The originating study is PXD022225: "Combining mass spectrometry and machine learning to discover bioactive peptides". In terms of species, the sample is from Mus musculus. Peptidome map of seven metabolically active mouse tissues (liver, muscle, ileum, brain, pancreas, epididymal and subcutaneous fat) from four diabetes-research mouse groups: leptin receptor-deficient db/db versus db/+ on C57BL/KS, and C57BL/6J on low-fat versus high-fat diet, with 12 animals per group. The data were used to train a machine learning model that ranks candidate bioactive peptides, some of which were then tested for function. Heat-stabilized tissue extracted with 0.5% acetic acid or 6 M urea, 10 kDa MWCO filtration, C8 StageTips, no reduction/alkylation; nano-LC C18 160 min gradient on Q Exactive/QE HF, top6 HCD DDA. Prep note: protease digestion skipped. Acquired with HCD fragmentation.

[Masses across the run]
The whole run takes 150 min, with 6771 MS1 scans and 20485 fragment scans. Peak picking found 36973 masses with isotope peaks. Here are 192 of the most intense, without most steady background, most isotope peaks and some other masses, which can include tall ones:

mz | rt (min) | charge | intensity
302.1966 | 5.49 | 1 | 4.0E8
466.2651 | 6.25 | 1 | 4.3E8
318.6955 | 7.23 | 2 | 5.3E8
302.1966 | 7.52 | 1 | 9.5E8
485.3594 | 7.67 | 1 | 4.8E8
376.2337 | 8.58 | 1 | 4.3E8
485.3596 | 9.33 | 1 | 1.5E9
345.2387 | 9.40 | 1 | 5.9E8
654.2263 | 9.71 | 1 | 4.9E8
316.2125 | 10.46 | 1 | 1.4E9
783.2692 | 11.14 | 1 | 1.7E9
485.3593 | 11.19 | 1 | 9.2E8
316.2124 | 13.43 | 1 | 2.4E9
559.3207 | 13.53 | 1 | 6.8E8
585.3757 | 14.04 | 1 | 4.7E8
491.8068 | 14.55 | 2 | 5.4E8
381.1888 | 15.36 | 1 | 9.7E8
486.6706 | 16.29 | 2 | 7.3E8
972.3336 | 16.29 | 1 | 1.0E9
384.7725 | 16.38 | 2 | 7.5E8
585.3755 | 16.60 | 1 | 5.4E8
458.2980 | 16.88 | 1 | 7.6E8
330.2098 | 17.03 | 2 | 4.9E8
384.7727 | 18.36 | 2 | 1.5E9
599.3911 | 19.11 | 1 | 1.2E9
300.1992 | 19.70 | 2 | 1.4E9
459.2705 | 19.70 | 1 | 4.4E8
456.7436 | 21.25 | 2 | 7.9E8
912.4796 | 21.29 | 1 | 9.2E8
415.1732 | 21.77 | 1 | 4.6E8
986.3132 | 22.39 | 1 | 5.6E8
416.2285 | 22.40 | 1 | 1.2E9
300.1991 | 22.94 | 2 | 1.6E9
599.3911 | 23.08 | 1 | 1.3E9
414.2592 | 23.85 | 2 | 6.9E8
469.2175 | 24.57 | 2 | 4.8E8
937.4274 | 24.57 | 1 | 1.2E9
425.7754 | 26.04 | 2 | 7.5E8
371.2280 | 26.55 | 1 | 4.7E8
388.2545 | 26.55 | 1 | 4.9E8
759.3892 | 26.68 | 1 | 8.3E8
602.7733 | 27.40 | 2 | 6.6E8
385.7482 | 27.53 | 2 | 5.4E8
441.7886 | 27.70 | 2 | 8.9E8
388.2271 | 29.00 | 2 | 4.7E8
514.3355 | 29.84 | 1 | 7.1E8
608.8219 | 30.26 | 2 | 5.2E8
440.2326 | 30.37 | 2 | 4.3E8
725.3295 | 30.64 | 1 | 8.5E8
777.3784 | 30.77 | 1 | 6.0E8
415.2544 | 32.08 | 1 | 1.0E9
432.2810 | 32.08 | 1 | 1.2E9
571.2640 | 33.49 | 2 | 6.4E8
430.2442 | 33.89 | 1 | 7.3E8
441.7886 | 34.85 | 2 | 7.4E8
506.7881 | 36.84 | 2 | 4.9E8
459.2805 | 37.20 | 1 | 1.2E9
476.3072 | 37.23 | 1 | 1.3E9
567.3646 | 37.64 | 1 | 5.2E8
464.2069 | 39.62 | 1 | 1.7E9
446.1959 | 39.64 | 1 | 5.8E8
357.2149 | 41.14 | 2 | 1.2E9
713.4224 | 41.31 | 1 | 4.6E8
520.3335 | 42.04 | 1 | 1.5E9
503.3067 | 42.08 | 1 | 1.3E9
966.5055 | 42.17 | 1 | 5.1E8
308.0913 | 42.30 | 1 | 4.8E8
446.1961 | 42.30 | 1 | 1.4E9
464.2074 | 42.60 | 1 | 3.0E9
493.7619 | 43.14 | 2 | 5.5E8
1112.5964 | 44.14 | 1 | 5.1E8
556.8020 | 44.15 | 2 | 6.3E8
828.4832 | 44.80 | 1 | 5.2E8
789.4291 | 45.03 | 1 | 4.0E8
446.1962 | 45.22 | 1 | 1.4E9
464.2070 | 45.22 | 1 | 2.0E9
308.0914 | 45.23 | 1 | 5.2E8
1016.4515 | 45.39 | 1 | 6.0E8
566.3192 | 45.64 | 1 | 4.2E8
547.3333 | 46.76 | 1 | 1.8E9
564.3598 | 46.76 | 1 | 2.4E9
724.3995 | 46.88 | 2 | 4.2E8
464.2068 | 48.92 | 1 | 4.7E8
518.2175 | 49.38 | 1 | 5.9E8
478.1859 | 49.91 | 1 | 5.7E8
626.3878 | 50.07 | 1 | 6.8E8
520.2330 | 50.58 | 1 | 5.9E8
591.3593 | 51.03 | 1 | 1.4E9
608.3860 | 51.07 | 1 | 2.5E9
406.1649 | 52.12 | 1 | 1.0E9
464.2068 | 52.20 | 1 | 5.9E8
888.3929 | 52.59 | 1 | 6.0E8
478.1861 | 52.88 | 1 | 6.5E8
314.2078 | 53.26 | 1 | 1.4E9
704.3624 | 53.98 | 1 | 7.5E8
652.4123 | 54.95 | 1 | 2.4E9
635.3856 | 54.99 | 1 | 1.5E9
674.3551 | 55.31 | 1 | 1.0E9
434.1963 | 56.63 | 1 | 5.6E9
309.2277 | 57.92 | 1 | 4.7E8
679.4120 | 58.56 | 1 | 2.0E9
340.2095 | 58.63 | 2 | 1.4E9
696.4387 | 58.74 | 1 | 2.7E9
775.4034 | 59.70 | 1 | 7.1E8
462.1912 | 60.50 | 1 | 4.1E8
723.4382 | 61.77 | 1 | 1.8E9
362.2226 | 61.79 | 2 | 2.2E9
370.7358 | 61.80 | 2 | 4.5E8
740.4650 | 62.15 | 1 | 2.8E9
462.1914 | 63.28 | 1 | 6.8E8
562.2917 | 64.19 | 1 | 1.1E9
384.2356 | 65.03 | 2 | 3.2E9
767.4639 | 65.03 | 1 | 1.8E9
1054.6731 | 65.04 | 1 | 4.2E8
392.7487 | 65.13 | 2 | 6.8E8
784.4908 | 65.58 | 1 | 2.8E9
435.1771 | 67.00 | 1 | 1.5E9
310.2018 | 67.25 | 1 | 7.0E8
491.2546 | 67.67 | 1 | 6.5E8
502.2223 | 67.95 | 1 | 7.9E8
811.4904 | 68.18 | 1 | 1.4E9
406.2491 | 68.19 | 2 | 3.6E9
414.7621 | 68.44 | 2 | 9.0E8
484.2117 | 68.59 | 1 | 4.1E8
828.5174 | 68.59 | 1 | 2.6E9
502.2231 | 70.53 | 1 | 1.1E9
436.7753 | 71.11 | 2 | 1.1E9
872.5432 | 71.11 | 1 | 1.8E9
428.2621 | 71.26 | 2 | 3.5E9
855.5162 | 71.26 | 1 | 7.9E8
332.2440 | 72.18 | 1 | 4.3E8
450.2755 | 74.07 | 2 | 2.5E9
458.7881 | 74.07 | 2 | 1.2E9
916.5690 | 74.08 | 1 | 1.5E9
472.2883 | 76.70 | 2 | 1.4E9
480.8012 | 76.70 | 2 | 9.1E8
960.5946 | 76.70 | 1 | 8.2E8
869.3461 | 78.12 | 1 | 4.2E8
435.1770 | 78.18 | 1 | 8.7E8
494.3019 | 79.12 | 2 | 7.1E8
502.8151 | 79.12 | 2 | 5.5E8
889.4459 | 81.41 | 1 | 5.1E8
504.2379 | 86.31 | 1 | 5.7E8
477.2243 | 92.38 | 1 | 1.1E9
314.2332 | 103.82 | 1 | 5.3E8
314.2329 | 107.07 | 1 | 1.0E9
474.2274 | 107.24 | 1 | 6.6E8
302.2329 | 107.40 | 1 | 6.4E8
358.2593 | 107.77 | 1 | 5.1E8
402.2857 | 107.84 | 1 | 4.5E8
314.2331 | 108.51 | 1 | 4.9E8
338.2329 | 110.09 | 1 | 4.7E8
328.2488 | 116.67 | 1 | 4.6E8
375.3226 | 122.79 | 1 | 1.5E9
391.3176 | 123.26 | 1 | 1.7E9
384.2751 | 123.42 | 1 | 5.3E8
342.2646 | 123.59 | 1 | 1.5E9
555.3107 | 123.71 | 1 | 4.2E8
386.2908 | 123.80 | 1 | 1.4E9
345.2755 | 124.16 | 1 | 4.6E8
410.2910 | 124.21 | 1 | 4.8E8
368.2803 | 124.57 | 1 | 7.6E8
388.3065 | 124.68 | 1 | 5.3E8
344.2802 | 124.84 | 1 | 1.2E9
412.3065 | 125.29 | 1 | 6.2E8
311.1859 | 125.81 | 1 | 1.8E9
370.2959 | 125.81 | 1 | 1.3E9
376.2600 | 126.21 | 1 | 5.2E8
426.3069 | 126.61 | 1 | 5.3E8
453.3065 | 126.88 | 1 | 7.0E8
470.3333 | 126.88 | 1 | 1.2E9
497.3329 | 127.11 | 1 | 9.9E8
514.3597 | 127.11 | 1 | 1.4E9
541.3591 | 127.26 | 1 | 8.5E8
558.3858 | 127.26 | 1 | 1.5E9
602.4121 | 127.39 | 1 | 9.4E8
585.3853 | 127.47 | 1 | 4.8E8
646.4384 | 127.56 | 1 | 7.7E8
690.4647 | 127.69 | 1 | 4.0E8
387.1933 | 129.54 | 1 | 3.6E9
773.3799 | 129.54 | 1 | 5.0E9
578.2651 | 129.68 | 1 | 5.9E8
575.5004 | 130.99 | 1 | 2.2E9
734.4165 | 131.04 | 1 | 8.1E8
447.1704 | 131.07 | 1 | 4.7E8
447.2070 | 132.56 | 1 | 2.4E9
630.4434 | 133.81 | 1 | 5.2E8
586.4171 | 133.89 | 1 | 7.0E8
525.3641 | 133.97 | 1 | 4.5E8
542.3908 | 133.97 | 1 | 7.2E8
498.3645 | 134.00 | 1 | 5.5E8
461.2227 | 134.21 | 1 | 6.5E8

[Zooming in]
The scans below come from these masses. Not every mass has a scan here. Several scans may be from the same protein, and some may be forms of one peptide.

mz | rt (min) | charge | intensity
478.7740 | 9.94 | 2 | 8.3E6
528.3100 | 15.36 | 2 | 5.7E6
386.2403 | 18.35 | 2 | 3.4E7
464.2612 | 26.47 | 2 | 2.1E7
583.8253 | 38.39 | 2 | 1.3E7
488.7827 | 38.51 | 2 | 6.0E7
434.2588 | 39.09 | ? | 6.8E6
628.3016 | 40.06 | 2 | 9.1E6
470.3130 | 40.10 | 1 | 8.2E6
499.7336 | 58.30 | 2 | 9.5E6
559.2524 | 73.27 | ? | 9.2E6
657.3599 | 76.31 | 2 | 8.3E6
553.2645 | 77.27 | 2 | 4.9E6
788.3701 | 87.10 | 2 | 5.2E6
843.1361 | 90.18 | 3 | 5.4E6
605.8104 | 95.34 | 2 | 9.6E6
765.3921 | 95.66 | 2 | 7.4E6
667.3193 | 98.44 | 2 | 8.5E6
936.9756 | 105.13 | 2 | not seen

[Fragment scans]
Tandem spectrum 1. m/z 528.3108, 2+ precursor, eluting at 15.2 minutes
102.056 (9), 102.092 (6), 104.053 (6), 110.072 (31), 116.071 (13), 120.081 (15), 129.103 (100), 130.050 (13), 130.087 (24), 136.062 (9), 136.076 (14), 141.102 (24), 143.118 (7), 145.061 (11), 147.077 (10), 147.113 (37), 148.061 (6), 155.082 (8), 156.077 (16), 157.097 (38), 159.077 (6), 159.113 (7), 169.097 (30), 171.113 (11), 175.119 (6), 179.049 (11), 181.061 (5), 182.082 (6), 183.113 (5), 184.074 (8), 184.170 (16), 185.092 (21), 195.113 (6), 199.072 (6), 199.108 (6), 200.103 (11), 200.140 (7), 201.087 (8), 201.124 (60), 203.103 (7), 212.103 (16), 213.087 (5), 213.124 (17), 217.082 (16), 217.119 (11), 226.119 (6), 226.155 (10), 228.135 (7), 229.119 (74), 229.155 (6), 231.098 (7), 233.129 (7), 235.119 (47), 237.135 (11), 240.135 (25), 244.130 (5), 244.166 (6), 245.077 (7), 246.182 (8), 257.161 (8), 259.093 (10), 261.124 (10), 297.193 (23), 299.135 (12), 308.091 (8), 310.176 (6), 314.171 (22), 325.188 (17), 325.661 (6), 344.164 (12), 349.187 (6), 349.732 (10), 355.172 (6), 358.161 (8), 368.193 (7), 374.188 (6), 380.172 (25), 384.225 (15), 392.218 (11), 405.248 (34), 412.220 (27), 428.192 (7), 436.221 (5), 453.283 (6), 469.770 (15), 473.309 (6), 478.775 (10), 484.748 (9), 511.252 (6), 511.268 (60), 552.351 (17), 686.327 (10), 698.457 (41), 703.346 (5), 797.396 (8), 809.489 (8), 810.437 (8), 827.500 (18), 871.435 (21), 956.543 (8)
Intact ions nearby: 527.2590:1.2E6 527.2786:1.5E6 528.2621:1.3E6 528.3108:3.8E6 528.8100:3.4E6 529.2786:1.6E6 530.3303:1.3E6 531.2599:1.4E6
Assignment: VEEPKNLVK
Estimated confidence: 0.99
Alternatives: none
Interpreted peaks: [(147.113, "y1 +K"), (246.182, "y2 +V"), (473.309, "y4 +NL"), (698.457, "y6 +PK"), (349.732, "y6^2"), (827.500, "y7 +E"), (956.543, "y8 +E"), (478.775, "y8^2"), (229.119, "b2 +VE"), (358.161, "b3 +E"), (810.437, "b7"), (129.103, "y1-H2O"), (130.087, "y1-NH3"), (229.155, "y2-NH3"), (809.489, "y7-H2O"), (405.248, "y7-H2O^2"), (469.770, "y8-H2O^2"), (201.124, "a2"), (453.283, "int PKNL"), (552.351, "int PKNLV"), (102.056, "imm. E")]

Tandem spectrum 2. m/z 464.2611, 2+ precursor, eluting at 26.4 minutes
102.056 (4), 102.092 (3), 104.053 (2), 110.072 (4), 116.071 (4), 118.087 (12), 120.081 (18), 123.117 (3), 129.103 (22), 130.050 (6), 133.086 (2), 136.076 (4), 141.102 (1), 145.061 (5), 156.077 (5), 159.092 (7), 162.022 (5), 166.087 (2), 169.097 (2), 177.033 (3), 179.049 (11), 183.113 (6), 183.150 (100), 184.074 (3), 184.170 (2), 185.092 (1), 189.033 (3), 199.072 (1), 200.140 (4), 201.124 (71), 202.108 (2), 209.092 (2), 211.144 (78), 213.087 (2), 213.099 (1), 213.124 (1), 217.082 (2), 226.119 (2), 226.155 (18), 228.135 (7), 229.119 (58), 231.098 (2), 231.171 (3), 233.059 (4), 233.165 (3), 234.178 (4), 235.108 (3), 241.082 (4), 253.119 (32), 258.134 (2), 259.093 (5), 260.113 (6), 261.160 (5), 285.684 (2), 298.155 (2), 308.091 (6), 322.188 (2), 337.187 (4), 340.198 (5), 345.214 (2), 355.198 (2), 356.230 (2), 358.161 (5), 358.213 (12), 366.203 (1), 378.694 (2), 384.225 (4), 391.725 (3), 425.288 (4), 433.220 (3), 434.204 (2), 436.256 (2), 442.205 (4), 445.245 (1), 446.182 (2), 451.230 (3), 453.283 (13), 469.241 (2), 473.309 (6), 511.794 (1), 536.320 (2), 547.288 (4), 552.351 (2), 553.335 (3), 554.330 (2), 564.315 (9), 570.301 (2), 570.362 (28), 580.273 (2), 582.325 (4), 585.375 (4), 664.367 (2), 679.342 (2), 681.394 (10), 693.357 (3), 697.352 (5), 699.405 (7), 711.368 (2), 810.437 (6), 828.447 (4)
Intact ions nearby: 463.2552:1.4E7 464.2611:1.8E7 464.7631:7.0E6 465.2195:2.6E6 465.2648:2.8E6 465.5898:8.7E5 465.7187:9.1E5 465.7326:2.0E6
Against scan 1, the neutral mass is about 128.10 Da lighter. Recurring here: that scan's b2, b3 and b7. Moved by the same mass, divided by the ion's charge: that scan's y2 to 118.087 (y1 here), y4 to 345.214 (y3 here), y6 to 570.362 (y5 here), y6^2 to 285.684 (y5^2 here), y7 to 699.405 (y6 here).
Assignment: VEEPKNLV
Estimated confidence: 0.99
Alternatives: none
Interpreted peaks: [(118.087, "y1 +V"), (231.171, "y2 +L"), (345.214, "y3 +N"), (473.309, "y4 +K"), (570.362, "y5 +P"), (285.684, "y5^2"), (699.405, "y6 +E"), (828.447, "y7 +E"), (229.119, "b2 +VE"), (358.161, "b3 +E"), (697.352, "b6 +PKN"), (810.437, "b7 +L"), (553.335, "y5-NH3"), (681.394, "y6-H2O"), (679.342, "b6-H2O"), (201.124, "a2"), (337.187, "int EPK-H2O"), (340.198, "int PKN"), (355.198, "int EPK"), (356.230, "int KNL"), (453.283, "int PKNL"), (469.241, "int EPKN"), (102.056, "imm. E")]

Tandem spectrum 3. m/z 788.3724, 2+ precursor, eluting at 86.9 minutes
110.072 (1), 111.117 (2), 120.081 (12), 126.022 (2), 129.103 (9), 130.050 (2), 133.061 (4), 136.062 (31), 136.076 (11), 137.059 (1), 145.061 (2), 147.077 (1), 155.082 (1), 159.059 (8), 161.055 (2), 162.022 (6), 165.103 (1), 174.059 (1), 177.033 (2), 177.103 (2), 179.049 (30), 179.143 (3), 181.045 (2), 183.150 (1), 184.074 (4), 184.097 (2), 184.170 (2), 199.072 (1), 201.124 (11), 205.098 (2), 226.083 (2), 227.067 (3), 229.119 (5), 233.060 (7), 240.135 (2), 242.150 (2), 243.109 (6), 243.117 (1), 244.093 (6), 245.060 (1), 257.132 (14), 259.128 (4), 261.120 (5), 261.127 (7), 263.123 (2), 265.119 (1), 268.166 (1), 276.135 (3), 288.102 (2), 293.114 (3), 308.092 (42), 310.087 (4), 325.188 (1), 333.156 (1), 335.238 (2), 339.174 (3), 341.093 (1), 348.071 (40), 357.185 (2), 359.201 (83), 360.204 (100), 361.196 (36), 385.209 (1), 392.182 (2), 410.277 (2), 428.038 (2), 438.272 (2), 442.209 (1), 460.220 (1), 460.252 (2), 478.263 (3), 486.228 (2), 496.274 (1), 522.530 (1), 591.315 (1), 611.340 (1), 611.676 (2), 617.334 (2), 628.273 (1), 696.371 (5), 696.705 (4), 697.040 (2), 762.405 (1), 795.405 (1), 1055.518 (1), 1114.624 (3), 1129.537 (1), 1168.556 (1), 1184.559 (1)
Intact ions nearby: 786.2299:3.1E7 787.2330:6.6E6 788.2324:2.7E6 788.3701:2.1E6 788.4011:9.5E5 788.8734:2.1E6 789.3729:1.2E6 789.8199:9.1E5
Assignment: DLYEKLGEYGFQN
Estimated confidence: 0.90
Alternatives: none
Interpreted peaks: [(133.061, "y1 +N"), (261.120, "y2 +Q"), (628.273, "y5 +YGF"), (1055.518, "y9"), (1184.559, "y10 +E"), (229.119, "b2 +DL"), (392.182, "b3 +Y"), (762.405, "b6 +EKL"), (1168.556, "b10"), (243.109, "y2-H2O"), (244.093, "y2-NH3"), (201.124, "a2"), (120.081, "imm. F"), (136.076, "imm. Y")]

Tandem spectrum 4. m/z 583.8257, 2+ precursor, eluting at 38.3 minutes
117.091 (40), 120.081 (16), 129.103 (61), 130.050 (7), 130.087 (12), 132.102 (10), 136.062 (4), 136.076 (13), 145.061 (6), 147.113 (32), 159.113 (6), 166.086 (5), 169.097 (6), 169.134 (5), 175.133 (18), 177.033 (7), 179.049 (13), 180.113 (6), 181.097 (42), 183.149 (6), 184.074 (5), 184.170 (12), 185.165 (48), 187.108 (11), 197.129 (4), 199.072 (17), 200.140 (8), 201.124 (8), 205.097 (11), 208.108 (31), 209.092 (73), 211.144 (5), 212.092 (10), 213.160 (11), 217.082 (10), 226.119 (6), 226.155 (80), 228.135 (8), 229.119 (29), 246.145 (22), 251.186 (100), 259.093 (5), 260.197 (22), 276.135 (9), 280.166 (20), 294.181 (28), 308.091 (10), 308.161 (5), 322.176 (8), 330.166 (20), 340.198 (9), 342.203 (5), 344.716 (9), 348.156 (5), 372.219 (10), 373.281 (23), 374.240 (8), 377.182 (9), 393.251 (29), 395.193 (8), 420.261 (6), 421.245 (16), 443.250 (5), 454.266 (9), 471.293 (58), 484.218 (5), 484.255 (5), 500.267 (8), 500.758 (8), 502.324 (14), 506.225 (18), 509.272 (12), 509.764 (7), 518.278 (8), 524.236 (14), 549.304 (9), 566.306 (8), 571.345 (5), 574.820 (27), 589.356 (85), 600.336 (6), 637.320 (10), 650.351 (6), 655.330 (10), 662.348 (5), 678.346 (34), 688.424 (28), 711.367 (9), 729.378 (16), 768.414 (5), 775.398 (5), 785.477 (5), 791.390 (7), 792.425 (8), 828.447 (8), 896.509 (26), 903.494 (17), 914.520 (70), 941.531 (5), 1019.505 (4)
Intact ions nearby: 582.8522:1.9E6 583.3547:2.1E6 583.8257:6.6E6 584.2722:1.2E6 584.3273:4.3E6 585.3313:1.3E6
Assignment: QPLVEEPKNL
Estimated confidence: 0.99
Alternatives: none
Interpreted peaks: [(132.102, "y1 +L"), (246.145, "y2 +N"), (374.240, "y3 +K"), (471.293, "y4 +P"), (600.336, "y5 +E"), (729.378, "y6 +E"), (828.447, "y7 +V"), (941.531, "y8 +L"), (226.119, "b2 +QP"), (518.278, "b9^2"), (228.135, "y2-H2O"), (229.119, "y2-NH3"), (454.266, "y4-NH3"), (711.367, "y6-H2O"), (208.108, "b2-H2O"), (209.092, "b2-NH3"), (322.176, "b3-NH3"), (420.261, "b4-H2O"), (421.245, "b4-NH3"), (549.304, "b5-H2O"), (678.346, "b6-H2O"), (775.398, "b7-H2O"), (903.494, "b8-H2O"), (509.272, "b9-H2O^2"), (509.764, "b9-NH3^2"), (574.820, "parent-H2O^2"), (340.198, "int PKN"), (342.203, "int LVE")]

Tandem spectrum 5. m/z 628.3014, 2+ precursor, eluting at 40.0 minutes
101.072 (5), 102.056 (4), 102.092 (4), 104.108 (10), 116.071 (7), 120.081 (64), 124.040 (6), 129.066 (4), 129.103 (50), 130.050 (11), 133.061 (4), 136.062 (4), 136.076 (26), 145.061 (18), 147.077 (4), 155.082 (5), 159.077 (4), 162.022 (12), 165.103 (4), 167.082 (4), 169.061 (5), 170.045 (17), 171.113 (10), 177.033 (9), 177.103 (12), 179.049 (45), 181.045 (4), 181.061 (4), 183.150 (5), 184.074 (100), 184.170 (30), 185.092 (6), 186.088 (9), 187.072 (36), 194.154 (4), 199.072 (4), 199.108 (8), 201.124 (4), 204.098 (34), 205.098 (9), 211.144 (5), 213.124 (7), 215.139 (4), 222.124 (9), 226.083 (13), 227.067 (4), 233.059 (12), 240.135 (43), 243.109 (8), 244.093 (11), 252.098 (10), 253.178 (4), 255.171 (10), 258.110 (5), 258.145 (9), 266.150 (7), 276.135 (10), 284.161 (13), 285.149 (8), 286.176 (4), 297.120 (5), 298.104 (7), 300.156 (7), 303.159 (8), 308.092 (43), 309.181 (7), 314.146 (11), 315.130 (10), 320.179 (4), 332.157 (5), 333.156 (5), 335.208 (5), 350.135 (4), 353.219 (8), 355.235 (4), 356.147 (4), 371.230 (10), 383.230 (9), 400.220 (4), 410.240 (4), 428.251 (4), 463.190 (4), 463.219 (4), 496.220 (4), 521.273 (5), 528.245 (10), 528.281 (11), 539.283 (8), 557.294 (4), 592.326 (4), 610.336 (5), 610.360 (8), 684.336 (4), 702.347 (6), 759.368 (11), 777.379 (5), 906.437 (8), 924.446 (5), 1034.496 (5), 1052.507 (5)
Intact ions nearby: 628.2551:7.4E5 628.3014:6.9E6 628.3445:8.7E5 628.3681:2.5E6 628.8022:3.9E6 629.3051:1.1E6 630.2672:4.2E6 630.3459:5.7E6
Assignment: EKLGEYGFQNA
Estimated confidence: 0.99
Alternatives: none
Interpreted peaks: [(204.098, "y2 +NA"), (332.157, "y3 +Q"), (258.145, "b2 +EK"), (371.230, "b3 +L"), (428.251, "b4 +G"), (557.294, "b5 +E"), (777.379, "b7 +YG"), (924.446, "b8 +F"), (1052.507, "b9 +Q"), (186.088, "y2-H2O"), (187.072, "y2-NH3"), (314.146, "y3-H2O"), (315.130, "y3-NH3"), (240.135, "b2-H2O"), (353.219, "b3-H2O"), (410.240, "b4-H2O"), (539.283, "b5-H2O"), (702.347, "b6-H2O"), (759.368, "b7-H2O"), (906.437, "b8-H2O"), (1034.496, "b9-H2O"), (102.056, "a1"), (300.156, "int LGE"), (333.156, "int GFQ"), (350.135, "int GEY"), (463.219, "int LGEY"), (496.220, "int YGFQ"), (101.072, "imm. Q"), (120.081, "imm. F"), (136.076, "imm. Y")]

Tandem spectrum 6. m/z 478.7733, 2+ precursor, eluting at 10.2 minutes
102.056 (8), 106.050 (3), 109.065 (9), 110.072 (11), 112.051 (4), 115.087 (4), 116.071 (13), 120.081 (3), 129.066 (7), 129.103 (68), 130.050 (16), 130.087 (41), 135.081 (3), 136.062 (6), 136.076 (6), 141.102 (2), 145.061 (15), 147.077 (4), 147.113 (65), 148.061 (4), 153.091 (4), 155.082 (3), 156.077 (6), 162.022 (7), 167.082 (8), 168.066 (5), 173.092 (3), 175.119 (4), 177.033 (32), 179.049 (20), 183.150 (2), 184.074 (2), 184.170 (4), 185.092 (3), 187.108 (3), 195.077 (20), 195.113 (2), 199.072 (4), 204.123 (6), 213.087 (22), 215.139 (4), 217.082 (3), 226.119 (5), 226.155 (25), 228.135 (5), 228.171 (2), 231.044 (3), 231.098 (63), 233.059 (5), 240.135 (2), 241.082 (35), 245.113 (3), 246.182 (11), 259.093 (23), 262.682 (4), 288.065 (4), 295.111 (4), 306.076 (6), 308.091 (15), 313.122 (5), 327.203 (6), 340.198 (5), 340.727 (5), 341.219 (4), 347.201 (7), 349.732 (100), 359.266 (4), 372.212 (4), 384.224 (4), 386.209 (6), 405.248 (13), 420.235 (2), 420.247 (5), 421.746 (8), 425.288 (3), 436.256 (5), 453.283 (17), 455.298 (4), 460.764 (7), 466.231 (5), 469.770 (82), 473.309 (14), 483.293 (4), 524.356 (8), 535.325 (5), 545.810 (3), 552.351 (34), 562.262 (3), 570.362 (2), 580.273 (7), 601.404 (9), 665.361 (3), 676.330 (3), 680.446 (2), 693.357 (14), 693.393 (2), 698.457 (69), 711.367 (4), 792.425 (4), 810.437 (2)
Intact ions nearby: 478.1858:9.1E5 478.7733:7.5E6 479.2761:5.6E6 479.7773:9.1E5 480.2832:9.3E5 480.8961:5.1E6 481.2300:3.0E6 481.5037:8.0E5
Compared with scan 1, the neutral mass is about 99.07 Da lighter. The peaks in common include scan 1's y1, y2, y4, y6 and y6^2. Shifted by that mass: scan 1's b3 to 259.093 (b2 here), b7 to 711.367 (b6 here).
Assignment: EEPKNLVK
Estimated confidence: 0.99
Alternatives: none
Interpreted peaks: [(147.113, "y1 +K"), (246.182, "y2 +V"), (359.266, "y3 +L"), (473.309, "y4 +N"), (601.404, "y5 +K"), (698.457, "y6 +P"), (349.732, "y6^2"), (259.093, "b2 +EE"), (711.367, "b6"), (810.437, "b7 +V"), (129.103, "y1-H2O"), (130.087, "y1-NH3"), (228.171, "y2-H2O"), (455.298, "y4-H2O"), (341.219, "y6-NH3^2"), (405.248, "y7-H2O^2"), (241.082, "b2-H2O"), (466.231, "b4-H2O"), (580.273, "b5-H2O"), (693.357, "b6-H2O"), (792.425, "b7-H2O"), (102.056, "a1"), (231.098, "a2"), (469.770, "parent-H2O^2"), (226.155, "int PK"), (228.135, "int NL"), (327.203, "int NLV"), (340.198, "int PKN"), (453.283, "int PKNL"), (552.351, "int PKNLV")]

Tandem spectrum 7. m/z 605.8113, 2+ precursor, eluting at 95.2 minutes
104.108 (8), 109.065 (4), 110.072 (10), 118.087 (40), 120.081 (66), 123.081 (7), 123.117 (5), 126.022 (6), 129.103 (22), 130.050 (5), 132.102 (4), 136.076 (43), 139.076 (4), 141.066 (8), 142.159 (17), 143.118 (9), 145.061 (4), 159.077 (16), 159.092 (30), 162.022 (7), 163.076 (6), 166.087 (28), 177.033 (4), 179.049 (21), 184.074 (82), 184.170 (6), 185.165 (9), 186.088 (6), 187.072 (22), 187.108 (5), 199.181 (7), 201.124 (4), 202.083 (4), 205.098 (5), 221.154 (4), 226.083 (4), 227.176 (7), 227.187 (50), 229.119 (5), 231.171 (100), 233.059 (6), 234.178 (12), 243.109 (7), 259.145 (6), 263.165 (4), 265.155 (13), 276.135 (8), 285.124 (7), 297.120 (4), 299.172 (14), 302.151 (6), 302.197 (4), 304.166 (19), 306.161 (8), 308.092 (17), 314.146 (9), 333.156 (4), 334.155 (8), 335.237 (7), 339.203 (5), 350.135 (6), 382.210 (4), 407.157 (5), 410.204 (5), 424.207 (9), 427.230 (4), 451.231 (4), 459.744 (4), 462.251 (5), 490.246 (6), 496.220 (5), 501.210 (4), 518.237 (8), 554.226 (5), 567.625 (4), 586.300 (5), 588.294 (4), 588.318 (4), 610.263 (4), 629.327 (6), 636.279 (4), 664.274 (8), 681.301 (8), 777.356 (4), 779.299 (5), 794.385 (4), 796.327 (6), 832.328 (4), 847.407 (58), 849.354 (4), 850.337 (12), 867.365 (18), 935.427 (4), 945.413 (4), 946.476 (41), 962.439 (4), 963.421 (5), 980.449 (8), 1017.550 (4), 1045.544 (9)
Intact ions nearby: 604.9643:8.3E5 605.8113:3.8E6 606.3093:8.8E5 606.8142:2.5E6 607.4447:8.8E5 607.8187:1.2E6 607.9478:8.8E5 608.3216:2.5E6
Assignment: GEYGFQNAILV
Estimated confidence: 0.50
Alternatives: GEYGFQNALIV 0.50
Mass alone cannot separate the I and L versions.
Interpreted peaks (top candidate): [(118.087, "y1 +V"), (231.171, "y2 +L"), (187.072, "b2 +GE"), (350.135, "b3 +Y"), (407.157, "b4 +G"), (554.226, "b5 +F"), (796.327, "b7 +QN"), (867.365, "b8 +A"), (980.449, "b9 +I"), (664.274, "b6-H2O"), (779.299, "b7-NH3"), (849.354, "b8-H2O"), (850.337, "b8-NH3"), (962.439, "b9-H2O"), (963.421, "b9-NH3"), (159.077, "a2"), (299.172, "int NAI"), (314.146, "int QNA"), (333.156, "int GFQ"), (427.230, "int QNAI"), (496.220, "int YGFQ"), (120.081, "imm. F"), (136.076, "imm. Y")]

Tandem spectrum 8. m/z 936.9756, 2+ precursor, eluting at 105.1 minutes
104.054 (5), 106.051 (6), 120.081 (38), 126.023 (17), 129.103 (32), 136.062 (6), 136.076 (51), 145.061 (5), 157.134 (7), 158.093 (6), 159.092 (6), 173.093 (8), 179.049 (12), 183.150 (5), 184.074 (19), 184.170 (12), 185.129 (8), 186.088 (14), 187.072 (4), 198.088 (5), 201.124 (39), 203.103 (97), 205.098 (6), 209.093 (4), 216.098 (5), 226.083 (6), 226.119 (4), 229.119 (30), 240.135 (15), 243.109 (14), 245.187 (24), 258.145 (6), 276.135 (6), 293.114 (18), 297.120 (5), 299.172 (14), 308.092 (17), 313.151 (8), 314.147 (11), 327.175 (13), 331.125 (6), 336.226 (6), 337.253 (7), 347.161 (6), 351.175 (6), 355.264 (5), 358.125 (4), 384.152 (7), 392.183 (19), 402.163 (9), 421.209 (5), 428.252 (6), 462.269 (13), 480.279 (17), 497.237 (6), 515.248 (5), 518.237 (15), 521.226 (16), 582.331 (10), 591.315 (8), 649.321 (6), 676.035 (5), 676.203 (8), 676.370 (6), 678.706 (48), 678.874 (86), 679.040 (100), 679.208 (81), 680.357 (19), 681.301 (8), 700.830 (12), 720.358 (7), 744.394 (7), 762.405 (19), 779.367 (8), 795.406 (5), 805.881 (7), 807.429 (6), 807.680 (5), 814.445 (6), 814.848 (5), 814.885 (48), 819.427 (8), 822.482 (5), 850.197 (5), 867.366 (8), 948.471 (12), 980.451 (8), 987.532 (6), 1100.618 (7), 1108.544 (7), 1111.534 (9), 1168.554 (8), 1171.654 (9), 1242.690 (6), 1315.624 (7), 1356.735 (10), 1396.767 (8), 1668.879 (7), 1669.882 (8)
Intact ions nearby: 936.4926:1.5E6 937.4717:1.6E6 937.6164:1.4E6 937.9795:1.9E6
Against scan 3, this peptide measures about 297.21 Da heavier. Recurring here: scan 3's b2, b3, b6 and b10.
Assignment: DLYEKLGEYGFQNAIL
Estimated confidence: 0.99
Alternatives: none
Interpreted peaks: [(245.187, "y2 +IL"), (229.119, "b2 +DL"), (392.183, "b3 +Y"), (521.226, "b4 +E"), (649.321, "b5 +K"), (762.405, "b6 +L"), (819.427, "b7 +G"), (948.471, "b8 +E"), (1111.534, "b9 +Y"), (1168.554, "b10 +G"), (1315.624, "b11 +F"), (779.367, "b13^2 +QN"), (814.885, "b14^2 +A"), (744.394, "b6-H2O"), (805.881, "b14-H2O^2"), (201.124, "a2"), (299.172, "int NAI"), (314.147, "int QNA"), (421.209, "int YEK"), (428.252, "int EKLG"), (120.081, "imm. F"), (136.076, "imm. Y")]

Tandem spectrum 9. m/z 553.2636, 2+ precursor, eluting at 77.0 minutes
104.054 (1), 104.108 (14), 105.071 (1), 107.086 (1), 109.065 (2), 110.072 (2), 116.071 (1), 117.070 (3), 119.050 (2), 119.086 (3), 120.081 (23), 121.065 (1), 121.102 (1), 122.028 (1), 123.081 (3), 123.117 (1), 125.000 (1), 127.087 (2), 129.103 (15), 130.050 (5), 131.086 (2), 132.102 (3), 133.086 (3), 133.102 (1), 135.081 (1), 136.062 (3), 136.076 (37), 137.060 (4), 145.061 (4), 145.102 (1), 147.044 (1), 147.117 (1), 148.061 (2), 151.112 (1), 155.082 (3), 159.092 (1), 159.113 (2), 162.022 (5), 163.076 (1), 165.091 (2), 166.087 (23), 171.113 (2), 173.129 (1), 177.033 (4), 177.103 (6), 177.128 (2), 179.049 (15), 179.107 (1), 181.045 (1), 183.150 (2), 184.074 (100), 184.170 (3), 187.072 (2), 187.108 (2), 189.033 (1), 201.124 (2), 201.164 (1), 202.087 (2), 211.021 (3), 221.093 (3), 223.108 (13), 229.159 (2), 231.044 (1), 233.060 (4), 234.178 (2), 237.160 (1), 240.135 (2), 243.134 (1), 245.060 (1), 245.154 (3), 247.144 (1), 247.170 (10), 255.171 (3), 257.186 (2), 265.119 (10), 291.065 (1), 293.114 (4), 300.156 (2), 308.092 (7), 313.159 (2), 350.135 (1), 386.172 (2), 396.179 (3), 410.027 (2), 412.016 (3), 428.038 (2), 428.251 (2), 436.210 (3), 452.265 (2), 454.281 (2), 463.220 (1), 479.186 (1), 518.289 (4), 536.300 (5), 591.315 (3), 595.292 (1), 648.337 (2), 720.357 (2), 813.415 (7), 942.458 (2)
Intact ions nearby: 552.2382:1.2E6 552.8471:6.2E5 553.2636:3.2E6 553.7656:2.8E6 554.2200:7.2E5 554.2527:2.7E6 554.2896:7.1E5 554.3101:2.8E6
Assignment: YEKLGEYGF
Estimated confidence: 0.99
Alternatives: none
Interpreted peaks: [(166.087, "y1 +F"), (223.108, "y2 +G"), (386.172, "y3 +Y"), (813.415, "y7"), (942.458, "y8 +E"), (293.114, "b2 +YE"), (591.315, "b5 +KLG"), (720.357, "b6 +E"), (463.220, "y8-NH3^2"), (265.119, "a2"), (300.156, "int LGE"), (350.135, "int GEY"), (428.251, "int EKLG"), (120.081, "imm. F"), (136.076, "imm. Y")]

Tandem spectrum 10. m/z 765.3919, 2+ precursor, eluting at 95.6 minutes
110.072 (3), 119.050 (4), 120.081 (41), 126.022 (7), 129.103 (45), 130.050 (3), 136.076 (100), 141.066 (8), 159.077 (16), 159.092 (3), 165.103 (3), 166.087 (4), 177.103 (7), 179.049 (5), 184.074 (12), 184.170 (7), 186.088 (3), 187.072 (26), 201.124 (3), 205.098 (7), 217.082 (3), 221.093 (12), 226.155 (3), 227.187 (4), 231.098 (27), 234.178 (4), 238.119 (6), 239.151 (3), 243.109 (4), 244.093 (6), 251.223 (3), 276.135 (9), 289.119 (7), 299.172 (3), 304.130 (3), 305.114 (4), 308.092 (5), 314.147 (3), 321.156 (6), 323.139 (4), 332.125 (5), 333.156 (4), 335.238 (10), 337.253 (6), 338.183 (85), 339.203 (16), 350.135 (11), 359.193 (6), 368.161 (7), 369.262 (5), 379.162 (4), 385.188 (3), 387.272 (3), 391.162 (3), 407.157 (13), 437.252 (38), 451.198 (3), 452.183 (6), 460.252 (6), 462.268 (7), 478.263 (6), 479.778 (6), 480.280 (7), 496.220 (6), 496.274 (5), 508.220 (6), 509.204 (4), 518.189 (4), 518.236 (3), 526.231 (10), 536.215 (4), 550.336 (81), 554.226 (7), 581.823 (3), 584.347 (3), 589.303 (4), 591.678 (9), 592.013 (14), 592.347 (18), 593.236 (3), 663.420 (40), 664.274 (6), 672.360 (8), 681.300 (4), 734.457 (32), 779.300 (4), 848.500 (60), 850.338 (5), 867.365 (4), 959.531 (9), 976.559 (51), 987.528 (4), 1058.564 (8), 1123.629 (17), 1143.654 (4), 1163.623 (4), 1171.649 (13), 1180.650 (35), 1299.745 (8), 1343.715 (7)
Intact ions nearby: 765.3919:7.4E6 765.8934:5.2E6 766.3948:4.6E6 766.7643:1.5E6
Assignment: GEYGFQNAILVRY
Estimated confidence: 0.50
Alternatives: GEYGFQNALIVRY 0.50
Mass alone cannot separate the I and L versions.
Interpreted peaks (top candidate): [(338.183, "y2 +RY"), (437.252, "y3 +V"), (550.336, "y4 +L"), (663.420, "y5 +I"), (734.457, "y6 +A"), (848.500, "y7 +N"), (976.559, "y8 +Q"), (1123.629, "y9 +F"), (1180.650, "y10 +G"), (1343.715, "y11 +Y"), (672.360, "y11^2"), (187.072, "b2 +GE"), (350.135, "b3 +Y"), (407.157, "b4 +G"), (554.226, "b5 +F"), (867.365, "b8 +QNA"), (321.156, "y2-NH3"), (959.531, "y8-NH3"), (1163.623, "y10-NH3"), (332.125, "b3-H2O"), (536.215, "b5-H2O"), (664.274, "b6-H2O"), (779.300, "b7-NH3"), (850.338, "b8-NH3"), (159.077, "a2"), (379.162, "a4"), (526.231, "a5"), (177.103, "int GF-CO"), (186.088, "int NA"), (205.098, "int GF"), (221.093, "int YG"), (243.109, "int QN"), (276.135, "int FQ"), (299.172, "int NAI"), (314.147, "int QNA"), (333.156, "int GFQ"), (368.161, "int YGF"), (369.262, "int LVR"), (496.220, "int YGFQ"), (120.081, "imm. F"), (136.076, "imm. Y")]

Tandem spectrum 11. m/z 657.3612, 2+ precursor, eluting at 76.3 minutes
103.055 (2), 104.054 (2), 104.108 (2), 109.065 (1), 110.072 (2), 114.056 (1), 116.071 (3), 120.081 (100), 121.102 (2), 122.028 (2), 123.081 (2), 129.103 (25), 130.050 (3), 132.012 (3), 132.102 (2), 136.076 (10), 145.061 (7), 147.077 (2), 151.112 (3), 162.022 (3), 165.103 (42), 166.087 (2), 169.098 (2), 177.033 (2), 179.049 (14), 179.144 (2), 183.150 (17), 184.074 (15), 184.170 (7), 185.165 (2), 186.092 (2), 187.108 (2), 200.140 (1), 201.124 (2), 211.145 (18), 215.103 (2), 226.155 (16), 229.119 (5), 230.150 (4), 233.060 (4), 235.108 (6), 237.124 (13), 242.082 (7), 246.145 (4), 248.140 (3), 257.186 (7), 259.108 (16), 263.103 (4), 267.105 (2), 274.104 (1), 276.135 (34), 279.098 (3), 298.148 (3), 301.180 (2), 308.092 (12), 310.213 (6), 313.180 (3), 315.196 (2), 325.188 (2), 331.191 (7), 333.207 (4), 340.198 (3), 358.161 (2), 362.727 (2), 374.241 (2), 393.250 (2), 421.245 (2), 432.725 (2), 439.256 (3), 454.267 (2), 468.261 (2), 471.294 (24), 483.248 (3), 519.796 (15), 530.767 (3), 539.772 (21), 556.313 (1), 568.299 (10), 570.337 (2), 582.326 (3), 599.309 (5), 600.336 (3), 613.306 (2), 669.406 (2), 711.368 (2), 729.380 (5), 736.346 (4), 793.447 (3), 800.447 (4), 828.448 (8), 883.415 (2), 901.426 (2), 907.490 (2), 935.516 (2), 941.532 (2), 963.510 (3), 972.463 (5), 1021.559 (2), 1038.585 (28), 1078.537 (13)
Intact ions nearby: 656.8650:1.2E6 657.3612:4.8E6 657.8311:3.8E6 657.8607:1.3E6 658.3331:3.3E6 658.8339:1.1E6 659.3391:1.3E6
Compared with scan 4, the neutral mass is about 147.07 Da heavier. Recurring here: scan 4's y1, y2, y3, y4, y5, y6, y7 and y8.
Assignment: FQPLVEEPKNL
Estimated confidence: 0.99
Alternatives: none
Interpreted peaks: [(132.102, "y1 +L"), (246.145, "y2 +N"), (374.241, "y3 +K"), (471.294, "y4 +P"), (600.336, "y5 +E"), (729.380, "y6 +E"), (828.448, "y7 +V"), (941.532, "y8 +L"), (1038.585, "y9 +P"), (519.796, "y9^2"), (276.135, "b2 +FQ"), (229.119, "y2-NH3"), (454.267, "y4-NH3"), (582.326, "y5-H2O"), (711.368, "y6-H2O"), (1021.559, "y9-NH3"), (259.108, "b2-NH3"), (468.261, "b4-H2O"), (248.140, "a2"), (310.213, "int PLV"), (340.198, "int PKN"), (358.161, "int VEE"), (439.256, "int PLVE"), (568.299, "int PLVEE"), (120.081, "imm. F")]

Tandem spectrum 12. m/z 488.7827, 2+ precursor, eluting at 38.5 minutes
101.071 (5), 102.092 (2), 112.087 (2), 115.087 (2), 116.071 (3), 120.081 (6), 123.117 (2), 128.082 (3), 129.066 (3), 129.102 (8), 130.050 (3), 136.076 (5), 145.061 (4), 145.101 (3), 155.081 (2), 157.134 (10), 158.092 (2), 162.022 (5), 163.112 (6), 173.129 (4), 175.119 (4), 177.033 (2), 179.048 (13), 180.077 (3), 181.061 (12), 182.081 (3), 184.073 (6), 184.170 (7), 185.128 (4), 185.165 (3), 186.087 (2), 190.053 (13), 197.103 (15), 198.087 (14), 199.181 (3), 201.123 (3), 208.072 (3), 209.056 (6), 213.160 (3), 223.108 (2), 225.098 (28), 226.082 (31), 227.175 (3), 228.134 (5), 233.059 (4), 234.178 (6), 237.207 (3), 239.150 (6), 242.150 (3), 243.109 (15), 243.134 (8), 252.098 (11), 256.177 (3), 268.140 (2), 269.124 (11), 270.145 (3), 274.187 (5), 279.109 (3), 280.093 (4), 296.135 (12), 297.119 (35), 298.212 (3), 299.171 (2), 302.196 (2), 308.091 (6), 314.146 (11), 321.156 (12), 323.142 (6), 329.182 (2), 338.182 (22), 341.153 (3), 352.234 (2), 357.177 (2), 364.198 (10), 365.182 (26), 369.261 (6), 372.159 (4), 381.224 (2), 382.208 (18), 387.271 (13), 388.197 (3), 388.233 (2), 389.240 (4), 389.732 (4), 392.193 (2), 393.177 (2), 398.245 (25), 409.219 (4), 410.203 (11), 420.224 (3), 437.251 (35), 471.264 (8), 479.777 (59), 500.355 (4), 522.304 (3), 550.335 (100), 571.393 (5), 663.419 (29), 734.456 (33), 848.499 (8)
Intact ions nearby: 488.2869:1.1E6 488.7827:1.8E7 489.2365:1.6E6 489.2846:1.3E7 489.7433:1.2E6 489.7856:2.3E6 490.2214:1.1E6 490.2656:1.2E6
Assignment: QNAILVRY
Estimated confidence: 0.45
Alternatives: QNALIVRY 0.45
Mass alone cannot separate the I and L versions.
Interpreted peaks (top candidate): [(182.081, "y1 +Y"), (338.182, "y2 +R"), (437.251, "y3 +V"), (550.335, "y4 +L"), (663.419, "y5 +I"), (734.456, "y6 +A"), (848.499, "y7 +N"), (243.109, "b2 +QN"), (314.146, "b3 +A"), (398.245, "b7^2"), (321.156, "y2-NH3"), (420.224, "y3-NH3"), (225.098, "b2-H2O"), (226.082, "b2-NH3"), (296.135, "b3-H2O"), (297.119, "b3-NH3"), (409.219, "b4-H2O"), (410.203, "b4-NH3"), (522.304, "b5-H2O"), (389.240, "b7-H2O^2"), (389.732, "b7-NH3^2"), (101.071, "a1"), (479.777, "parent-H2O^2"), (157.134, "int AI-CO"), (158.092, "int NA-CO"), (185.128, "int AI"), (185.165, "int LV-CO"), (186.087, "int NA"), (199.181, "int IL-CO"), (213.160, "int LV"), (227.175, "int IL"), (256.177, "int VR"), (298.212, "int AIL"), (299.171, "int NAI"), (369.261, "int LVR"), (112.087, "imm. R-NH3"), (136.076, "imm. Y")]

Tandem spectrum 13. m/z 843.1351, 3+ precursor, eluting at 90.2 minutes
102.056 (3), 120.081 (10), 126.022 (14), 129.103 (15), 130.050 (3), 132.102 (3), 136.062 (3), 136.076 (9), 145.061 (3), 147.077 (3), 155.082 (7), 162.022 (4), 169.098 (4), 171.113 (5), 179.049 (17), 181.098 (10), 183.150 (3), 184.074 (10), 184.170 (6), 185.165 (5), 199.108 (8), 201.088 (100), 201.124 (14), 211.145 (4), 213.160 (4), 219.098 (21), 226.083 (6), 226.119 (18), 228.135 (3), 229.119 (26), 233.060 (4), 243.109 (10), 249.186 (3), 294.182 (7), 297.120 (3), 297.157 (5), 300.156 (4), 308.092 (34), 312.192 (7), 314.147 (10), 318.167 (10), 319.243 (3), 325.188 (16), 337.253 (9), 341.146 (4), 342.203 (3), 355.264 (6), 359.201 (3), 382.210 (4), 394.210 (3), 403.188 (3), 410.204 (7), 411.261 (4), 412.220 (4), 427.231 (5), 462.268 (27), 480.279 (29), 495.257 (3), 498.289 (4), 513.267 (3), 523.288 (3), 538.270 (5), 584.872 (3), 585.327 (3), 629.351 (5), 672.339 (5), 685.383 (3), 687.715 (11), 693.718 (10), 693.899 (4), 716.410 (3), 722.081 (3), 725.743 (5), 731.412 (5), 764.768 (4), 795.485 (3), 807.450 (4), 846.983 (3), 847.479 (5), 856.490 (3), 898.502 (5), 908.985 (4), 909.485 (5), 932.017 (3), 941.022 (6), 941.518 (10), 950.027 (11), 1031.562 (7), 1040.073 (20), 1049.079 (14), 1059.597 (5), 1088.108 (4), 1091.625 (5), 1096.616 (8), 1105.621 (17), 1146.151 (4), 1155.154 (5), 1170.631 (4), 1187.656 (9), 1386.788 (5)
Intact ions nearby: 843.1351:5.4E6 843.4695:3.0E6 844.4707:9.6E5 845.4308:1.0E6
Assignment: QNAILVRYTQKAPQVSTPTLVEA
Estimated confidence: 0.99
Alternatives: none
Interpreted peaks: [(219.098, "y2 +EA"), (318.167, "y3 +V"), (629.351, "y6 +PTL"), (243.109, "b2 +QN"), (314.147, "b3 +A"), (427.231, "b4 +I"), (795.485, "b7 +LVR"), (1059.597, "b9 +YT"), (1187.656, "b10 +Q"), (1386.788, "b12 +KA"), (693.899, "b12^2"), (950.027, "b17^2"), (1049.079, "b19^2 +PT"), (1105.621, "b20^2 +L"), (1155.154, "b21^2 +V"), (201.088, "y2-H2O"), (300.156, "y3-H2O"), (226.083, "b2-NH3"), (297.120, "b3-NH3"), (410.204, "b4-NH3"), (523.288, "b5-NH3"), (941.518, "b8-NH3"), (1170.631, "b10-NH3"), (585.327, "b10-H2O^2"), (685.383, "b12-NH3^2"), (846.983, "b15-H2O^2"), (847.479, "b15-NH3^2"), (941.022, "b17-H2O^2"), (1040.073, "b19-H2O^2"), (1096.616, "b20-H2O^2"), (1146.151, "b21-H2O^2"), (169.098, "int AP"), (171.113, "int TP-CO"), (181.098, "int TP-H2O"), (185.165, "int LV-CO"), (199.108, "int TP"), (201.124, "int VE-CO"), (213.160, "int LV"), (226.119, "int PQ"), (228.135, "int QV"), (229.119, "int VE"), (294.182, "int PTL-H2O"), (297.157, "int APQ"), (312.192, "int PTL"), (325.188, "int PQV"), (342.203, "int LVE"), (411.261, "int PTLV"), (412.220, "int PQVS"), (513.267, "int PQVST"), (102.056, "imm. E"), (136.076, "imm. Y")]

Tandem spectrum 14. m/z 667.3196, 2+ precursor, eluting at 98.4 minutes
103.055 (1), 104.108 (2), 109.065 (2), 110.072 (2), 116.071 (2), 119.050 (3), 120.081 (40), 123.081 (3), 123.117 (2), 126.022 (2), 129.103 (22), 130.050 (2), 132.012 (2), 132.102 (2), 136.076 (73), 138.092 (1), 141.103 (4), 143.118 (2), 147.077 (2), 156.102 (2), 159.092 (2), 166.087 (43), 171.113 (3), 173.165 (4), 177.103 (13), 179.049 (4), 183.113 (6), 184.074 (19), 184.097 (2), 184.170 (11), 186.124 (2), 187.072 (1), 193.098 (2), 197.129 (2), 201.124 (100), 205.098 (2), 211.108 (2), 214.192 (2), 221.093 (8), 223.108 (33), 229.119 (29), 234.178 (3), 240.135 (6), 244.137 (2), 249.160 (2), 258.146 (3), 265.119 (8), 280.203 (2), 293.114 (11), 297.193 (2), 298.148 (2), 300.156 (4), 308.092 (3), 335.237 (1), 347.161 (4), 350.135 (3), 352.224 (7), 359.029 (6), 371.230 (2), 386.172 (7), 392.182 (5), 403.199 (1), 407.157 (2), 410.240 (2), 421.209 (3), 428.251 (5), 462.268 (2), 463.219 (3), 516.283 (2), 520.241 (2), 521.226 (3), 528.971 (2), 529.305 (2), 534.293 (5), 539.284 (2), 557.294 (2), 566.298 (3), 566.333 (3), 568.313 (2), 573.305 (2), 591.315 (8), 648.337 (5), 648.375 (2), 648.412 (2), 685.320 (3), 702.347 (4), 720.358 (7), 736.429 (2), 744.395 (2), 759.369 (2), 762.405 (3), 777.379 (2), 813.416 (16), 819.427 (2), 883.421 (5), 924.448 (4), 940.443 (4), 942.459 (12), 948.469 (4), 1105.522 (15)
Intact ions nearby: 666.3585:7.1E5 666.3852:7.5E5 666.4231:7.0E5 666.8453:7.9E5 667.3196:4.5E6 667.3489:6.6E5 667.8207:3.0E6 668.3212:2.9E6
Relative to scan 9, this peptide measures about 228.11 Da heavier. Shared peaks include scan 9's y1, y2, y3, y7 and y8. Shifted by that mass: that scan's b2 to 521.226 (b4 here), b5 to 819.427 (b7 here), b6 to 948.469 (b8 here).
Assignment: DLYEKLGEYGF
Estimated confidence: 0.99
Alternatives: none
Interpreted peaks: [(166.087, "y1 +F"), (223.108, "y2 +G"), (386.172, "y3 +Y"), (685.320, "y6 +LGE"), (813.416, "y7 +K"), (942.459, "y8 +E"), (1105.522, "y9 +Y"), (229.119, "b2 +DL"), (392.182, "b3 +Y"), (521.226, "b4 +E"), (762.405, "b6 +KL"), (819.427, "b7 +G"), (948.469, "b8 +E"), (205.098, "y2-H2O"), (924.448, "y8-H2O"), (463.219, "y8-NH3^2"), (211.108, "b2-H2O"), (744.395, "b6-H2O"), (201.124, "a2"), (143.118, "int LG-CO"), (171.113, "int LG"), (187.072, "int GE"), (193.098, "int YG-CO"), (221.093, "int YG"), (240.135, "int EK-H2O"), (258.146, "int EK"), (265.119, "int YE-CO"), (293.114, "int YE"), (300.156, "int LGE"), (350.135, "int GEY"), (371.230, "int EKL"), (403.199, "int YEK-H2O"), (407.157, "int GEYG"), (421.209, "int YEK"), (428.251, "int EKLG"), (534.293, "int LYEK"), (120.081, "imm. F"), (136.076, "imm. Y")]

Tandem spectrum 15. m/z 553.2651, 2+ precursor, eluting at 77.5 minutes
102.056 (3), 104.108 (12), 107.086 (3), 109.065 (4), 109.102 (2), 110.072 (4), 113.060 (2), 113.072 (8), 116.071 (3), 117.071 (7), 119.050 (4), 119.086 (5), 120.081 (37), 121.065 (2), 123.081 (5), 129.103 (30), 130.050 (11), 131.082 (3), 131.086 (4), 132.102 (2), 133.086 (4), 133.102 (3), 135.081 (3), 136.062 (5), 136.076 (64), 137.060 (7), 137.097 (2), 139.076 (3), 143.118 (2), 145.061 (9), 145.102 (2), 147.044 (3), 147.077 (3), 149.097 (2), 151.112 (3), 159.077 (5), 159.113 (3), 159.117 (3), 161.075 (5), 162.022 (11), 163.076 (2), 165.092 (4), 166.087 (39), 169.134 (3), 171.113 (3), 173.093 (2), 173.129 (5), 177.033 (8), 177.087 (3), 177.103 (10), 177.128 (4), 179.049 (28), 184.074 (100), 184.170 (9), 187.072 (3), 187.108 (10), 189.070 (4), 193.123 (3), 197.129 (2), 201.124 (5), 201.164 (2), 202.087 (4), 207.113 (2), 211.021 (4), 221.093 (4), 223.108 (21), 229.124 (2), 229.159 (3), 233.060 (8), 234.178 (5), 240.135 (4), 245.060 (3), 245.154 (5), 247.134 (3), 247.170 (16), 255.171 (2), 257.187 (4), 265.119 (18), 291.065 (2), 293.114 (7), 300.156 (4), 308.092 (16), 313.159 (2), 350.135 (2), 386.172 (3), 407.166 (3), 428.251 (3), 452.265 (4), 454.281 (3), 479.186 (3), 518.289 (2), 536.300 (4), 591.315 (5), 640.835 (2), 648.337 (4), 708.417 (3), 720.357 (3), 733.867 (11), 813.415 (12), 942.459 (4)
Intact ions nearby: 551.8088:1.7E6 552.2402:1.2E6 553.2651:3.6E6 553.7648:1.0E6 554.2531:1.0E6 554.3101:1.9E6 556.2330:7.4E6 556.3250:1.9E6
The same precursor as scan 9 and at about the same time. Shared peaks include that scan's b2, b5, b6, y1, y2, y3, y7 and y8.
Assignment: YEKLGEYGF
Estimated confidence: 0.99
Alternatives: none
Interpreted peaks: [(166.087, "y1 +F"), (223.108, "y2 +G"), (386.172, "y3 +Y"), (813.415, "y7"), (942.459, "y8 +E"), (293.114, "b2 +YE"), (591.315, "b5 +KLG"), (720.357, "b6 +E"), (265.119, "a2"), (300.156, "int LGE"), (350.135, "int GEY"), (428.251, "int EKLG"), (102.056, "imm. E"), (120.081, "imm. F"), (136.076, "imm. Y")]

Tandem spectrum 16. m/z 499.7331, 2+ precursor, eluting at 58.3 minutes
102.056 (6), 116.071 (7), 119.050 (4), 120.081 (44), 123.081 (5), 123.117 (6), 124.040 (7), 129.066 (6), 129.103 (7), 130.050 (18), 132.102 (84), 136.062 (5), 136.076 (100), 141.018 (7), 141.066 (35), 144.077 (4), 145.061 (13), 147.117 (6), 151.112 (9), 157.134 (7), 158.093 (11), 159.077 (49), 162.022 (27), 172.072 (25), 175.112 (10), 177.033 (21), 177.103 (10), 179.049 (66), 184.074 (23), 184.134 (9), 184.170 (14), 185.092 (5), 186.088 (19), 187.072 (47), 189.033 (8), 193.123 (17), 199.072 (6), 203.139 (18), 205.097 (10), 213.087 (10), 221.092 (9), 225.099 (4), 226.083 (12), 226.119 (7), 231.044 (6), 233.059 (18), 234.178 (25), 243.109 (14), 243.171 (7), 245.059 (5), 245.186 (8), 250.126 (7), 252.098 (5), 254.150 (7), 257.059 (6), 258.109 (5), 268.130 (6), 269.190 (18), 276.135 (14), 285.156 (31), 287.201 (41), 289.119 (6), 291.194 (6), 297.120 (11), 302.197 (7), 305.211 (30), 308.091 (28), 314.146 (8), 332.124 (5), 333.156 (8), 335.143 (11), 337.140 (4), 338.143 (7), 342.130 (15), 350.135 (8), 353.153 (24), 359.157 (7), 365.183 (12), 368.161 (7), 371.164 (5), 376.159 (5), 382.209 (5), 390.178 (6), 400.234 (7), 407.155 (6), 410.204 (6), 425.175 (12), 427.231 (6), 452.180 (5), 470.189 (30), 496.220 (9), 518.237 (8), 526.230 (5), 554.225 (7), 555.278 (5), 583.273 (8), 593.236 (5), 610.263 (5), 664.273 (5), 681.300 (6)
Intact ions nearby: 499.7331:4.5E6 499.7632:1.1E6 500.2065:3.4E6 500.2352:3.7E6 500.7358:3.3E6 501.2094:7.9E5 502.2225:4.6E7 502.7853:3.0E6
Assignment: GEYGFQNAI
Estimated confidence: 0.50
Alternatives: GEYGFQNAL 0.50
Mass alone cannot separate the I and L versions.
Interpreted peaks (top candidate): [(132.102, "y1 +I"), (203.139, "y2 +A"), (187.072, "b2 +GE"), (350.135, "b3 +Y"), (407.155, "b4 +G"), (554.225, "b5 +F"), (427.231, "y4-H2O"), (332.124, "b3-H2O"), (664.273, "b6-H2O"), (159.077, "a2"), (526.230, "a5"), (314.146, "int QNA"), (333.156, "int GFQ"), (368.161, "int YGF"), (390.178, "int FQN"), (496.220, "int YGFQ"), (102.056, "imm. E"), (120.081, "imm. F"), (136.076, "imm. Y")]

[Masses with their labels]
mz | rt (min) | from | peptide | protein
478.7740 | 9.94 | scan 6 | EEPKNLVK | Alb
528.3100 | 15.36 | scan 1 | VEEPKNLVK | Alb
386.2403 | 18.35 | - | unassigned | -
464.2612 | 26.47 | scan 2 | VEEPKNLV | Alb
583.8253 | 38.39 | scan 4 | QPLVEEPKNL | Alb
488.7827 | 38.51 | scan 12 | QNAILVRY (I or L uncertain) | Alb
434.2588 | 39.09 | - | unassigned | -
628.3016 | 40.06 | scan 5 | EKLGEYGFQNA | Alb
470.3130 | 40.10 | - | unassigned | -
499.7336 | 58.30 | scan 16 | GEYGFQNAI (I or L uncertain) | Alb
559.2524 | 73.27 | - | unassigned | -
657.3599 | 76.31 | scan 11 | FQPLVEEPKNL | Alb
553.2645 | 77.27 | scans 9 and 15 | YEKLGEYGF | Alb
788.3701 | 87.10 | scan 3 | DLYEKLGEYGFQN | Alb
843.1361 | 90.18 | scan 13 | QNAILVRYTQKAPQVSTPTLVEA | Alb
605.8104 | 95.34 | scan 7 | GEYGFQNAILV (I or L uncertain) | Alb
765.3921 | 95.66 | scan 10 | GEYGFQNAILVRY (I or L uncertain) | Alb
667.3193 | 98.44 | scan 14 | DLYEKLGEYGF | Alb
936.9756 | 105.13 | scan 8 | DLYEKLGEYGFQNAIL | Alb

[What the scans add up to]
- Scans 1, 2, 3, 4, 5, 6, 7, 8, 9, 10, 11, 12, 13, 14, 15 and 16: 15 peptides of Albumin (Alb, P07724). These scans cover residues 401-413 and 417-450 of its 608 residues.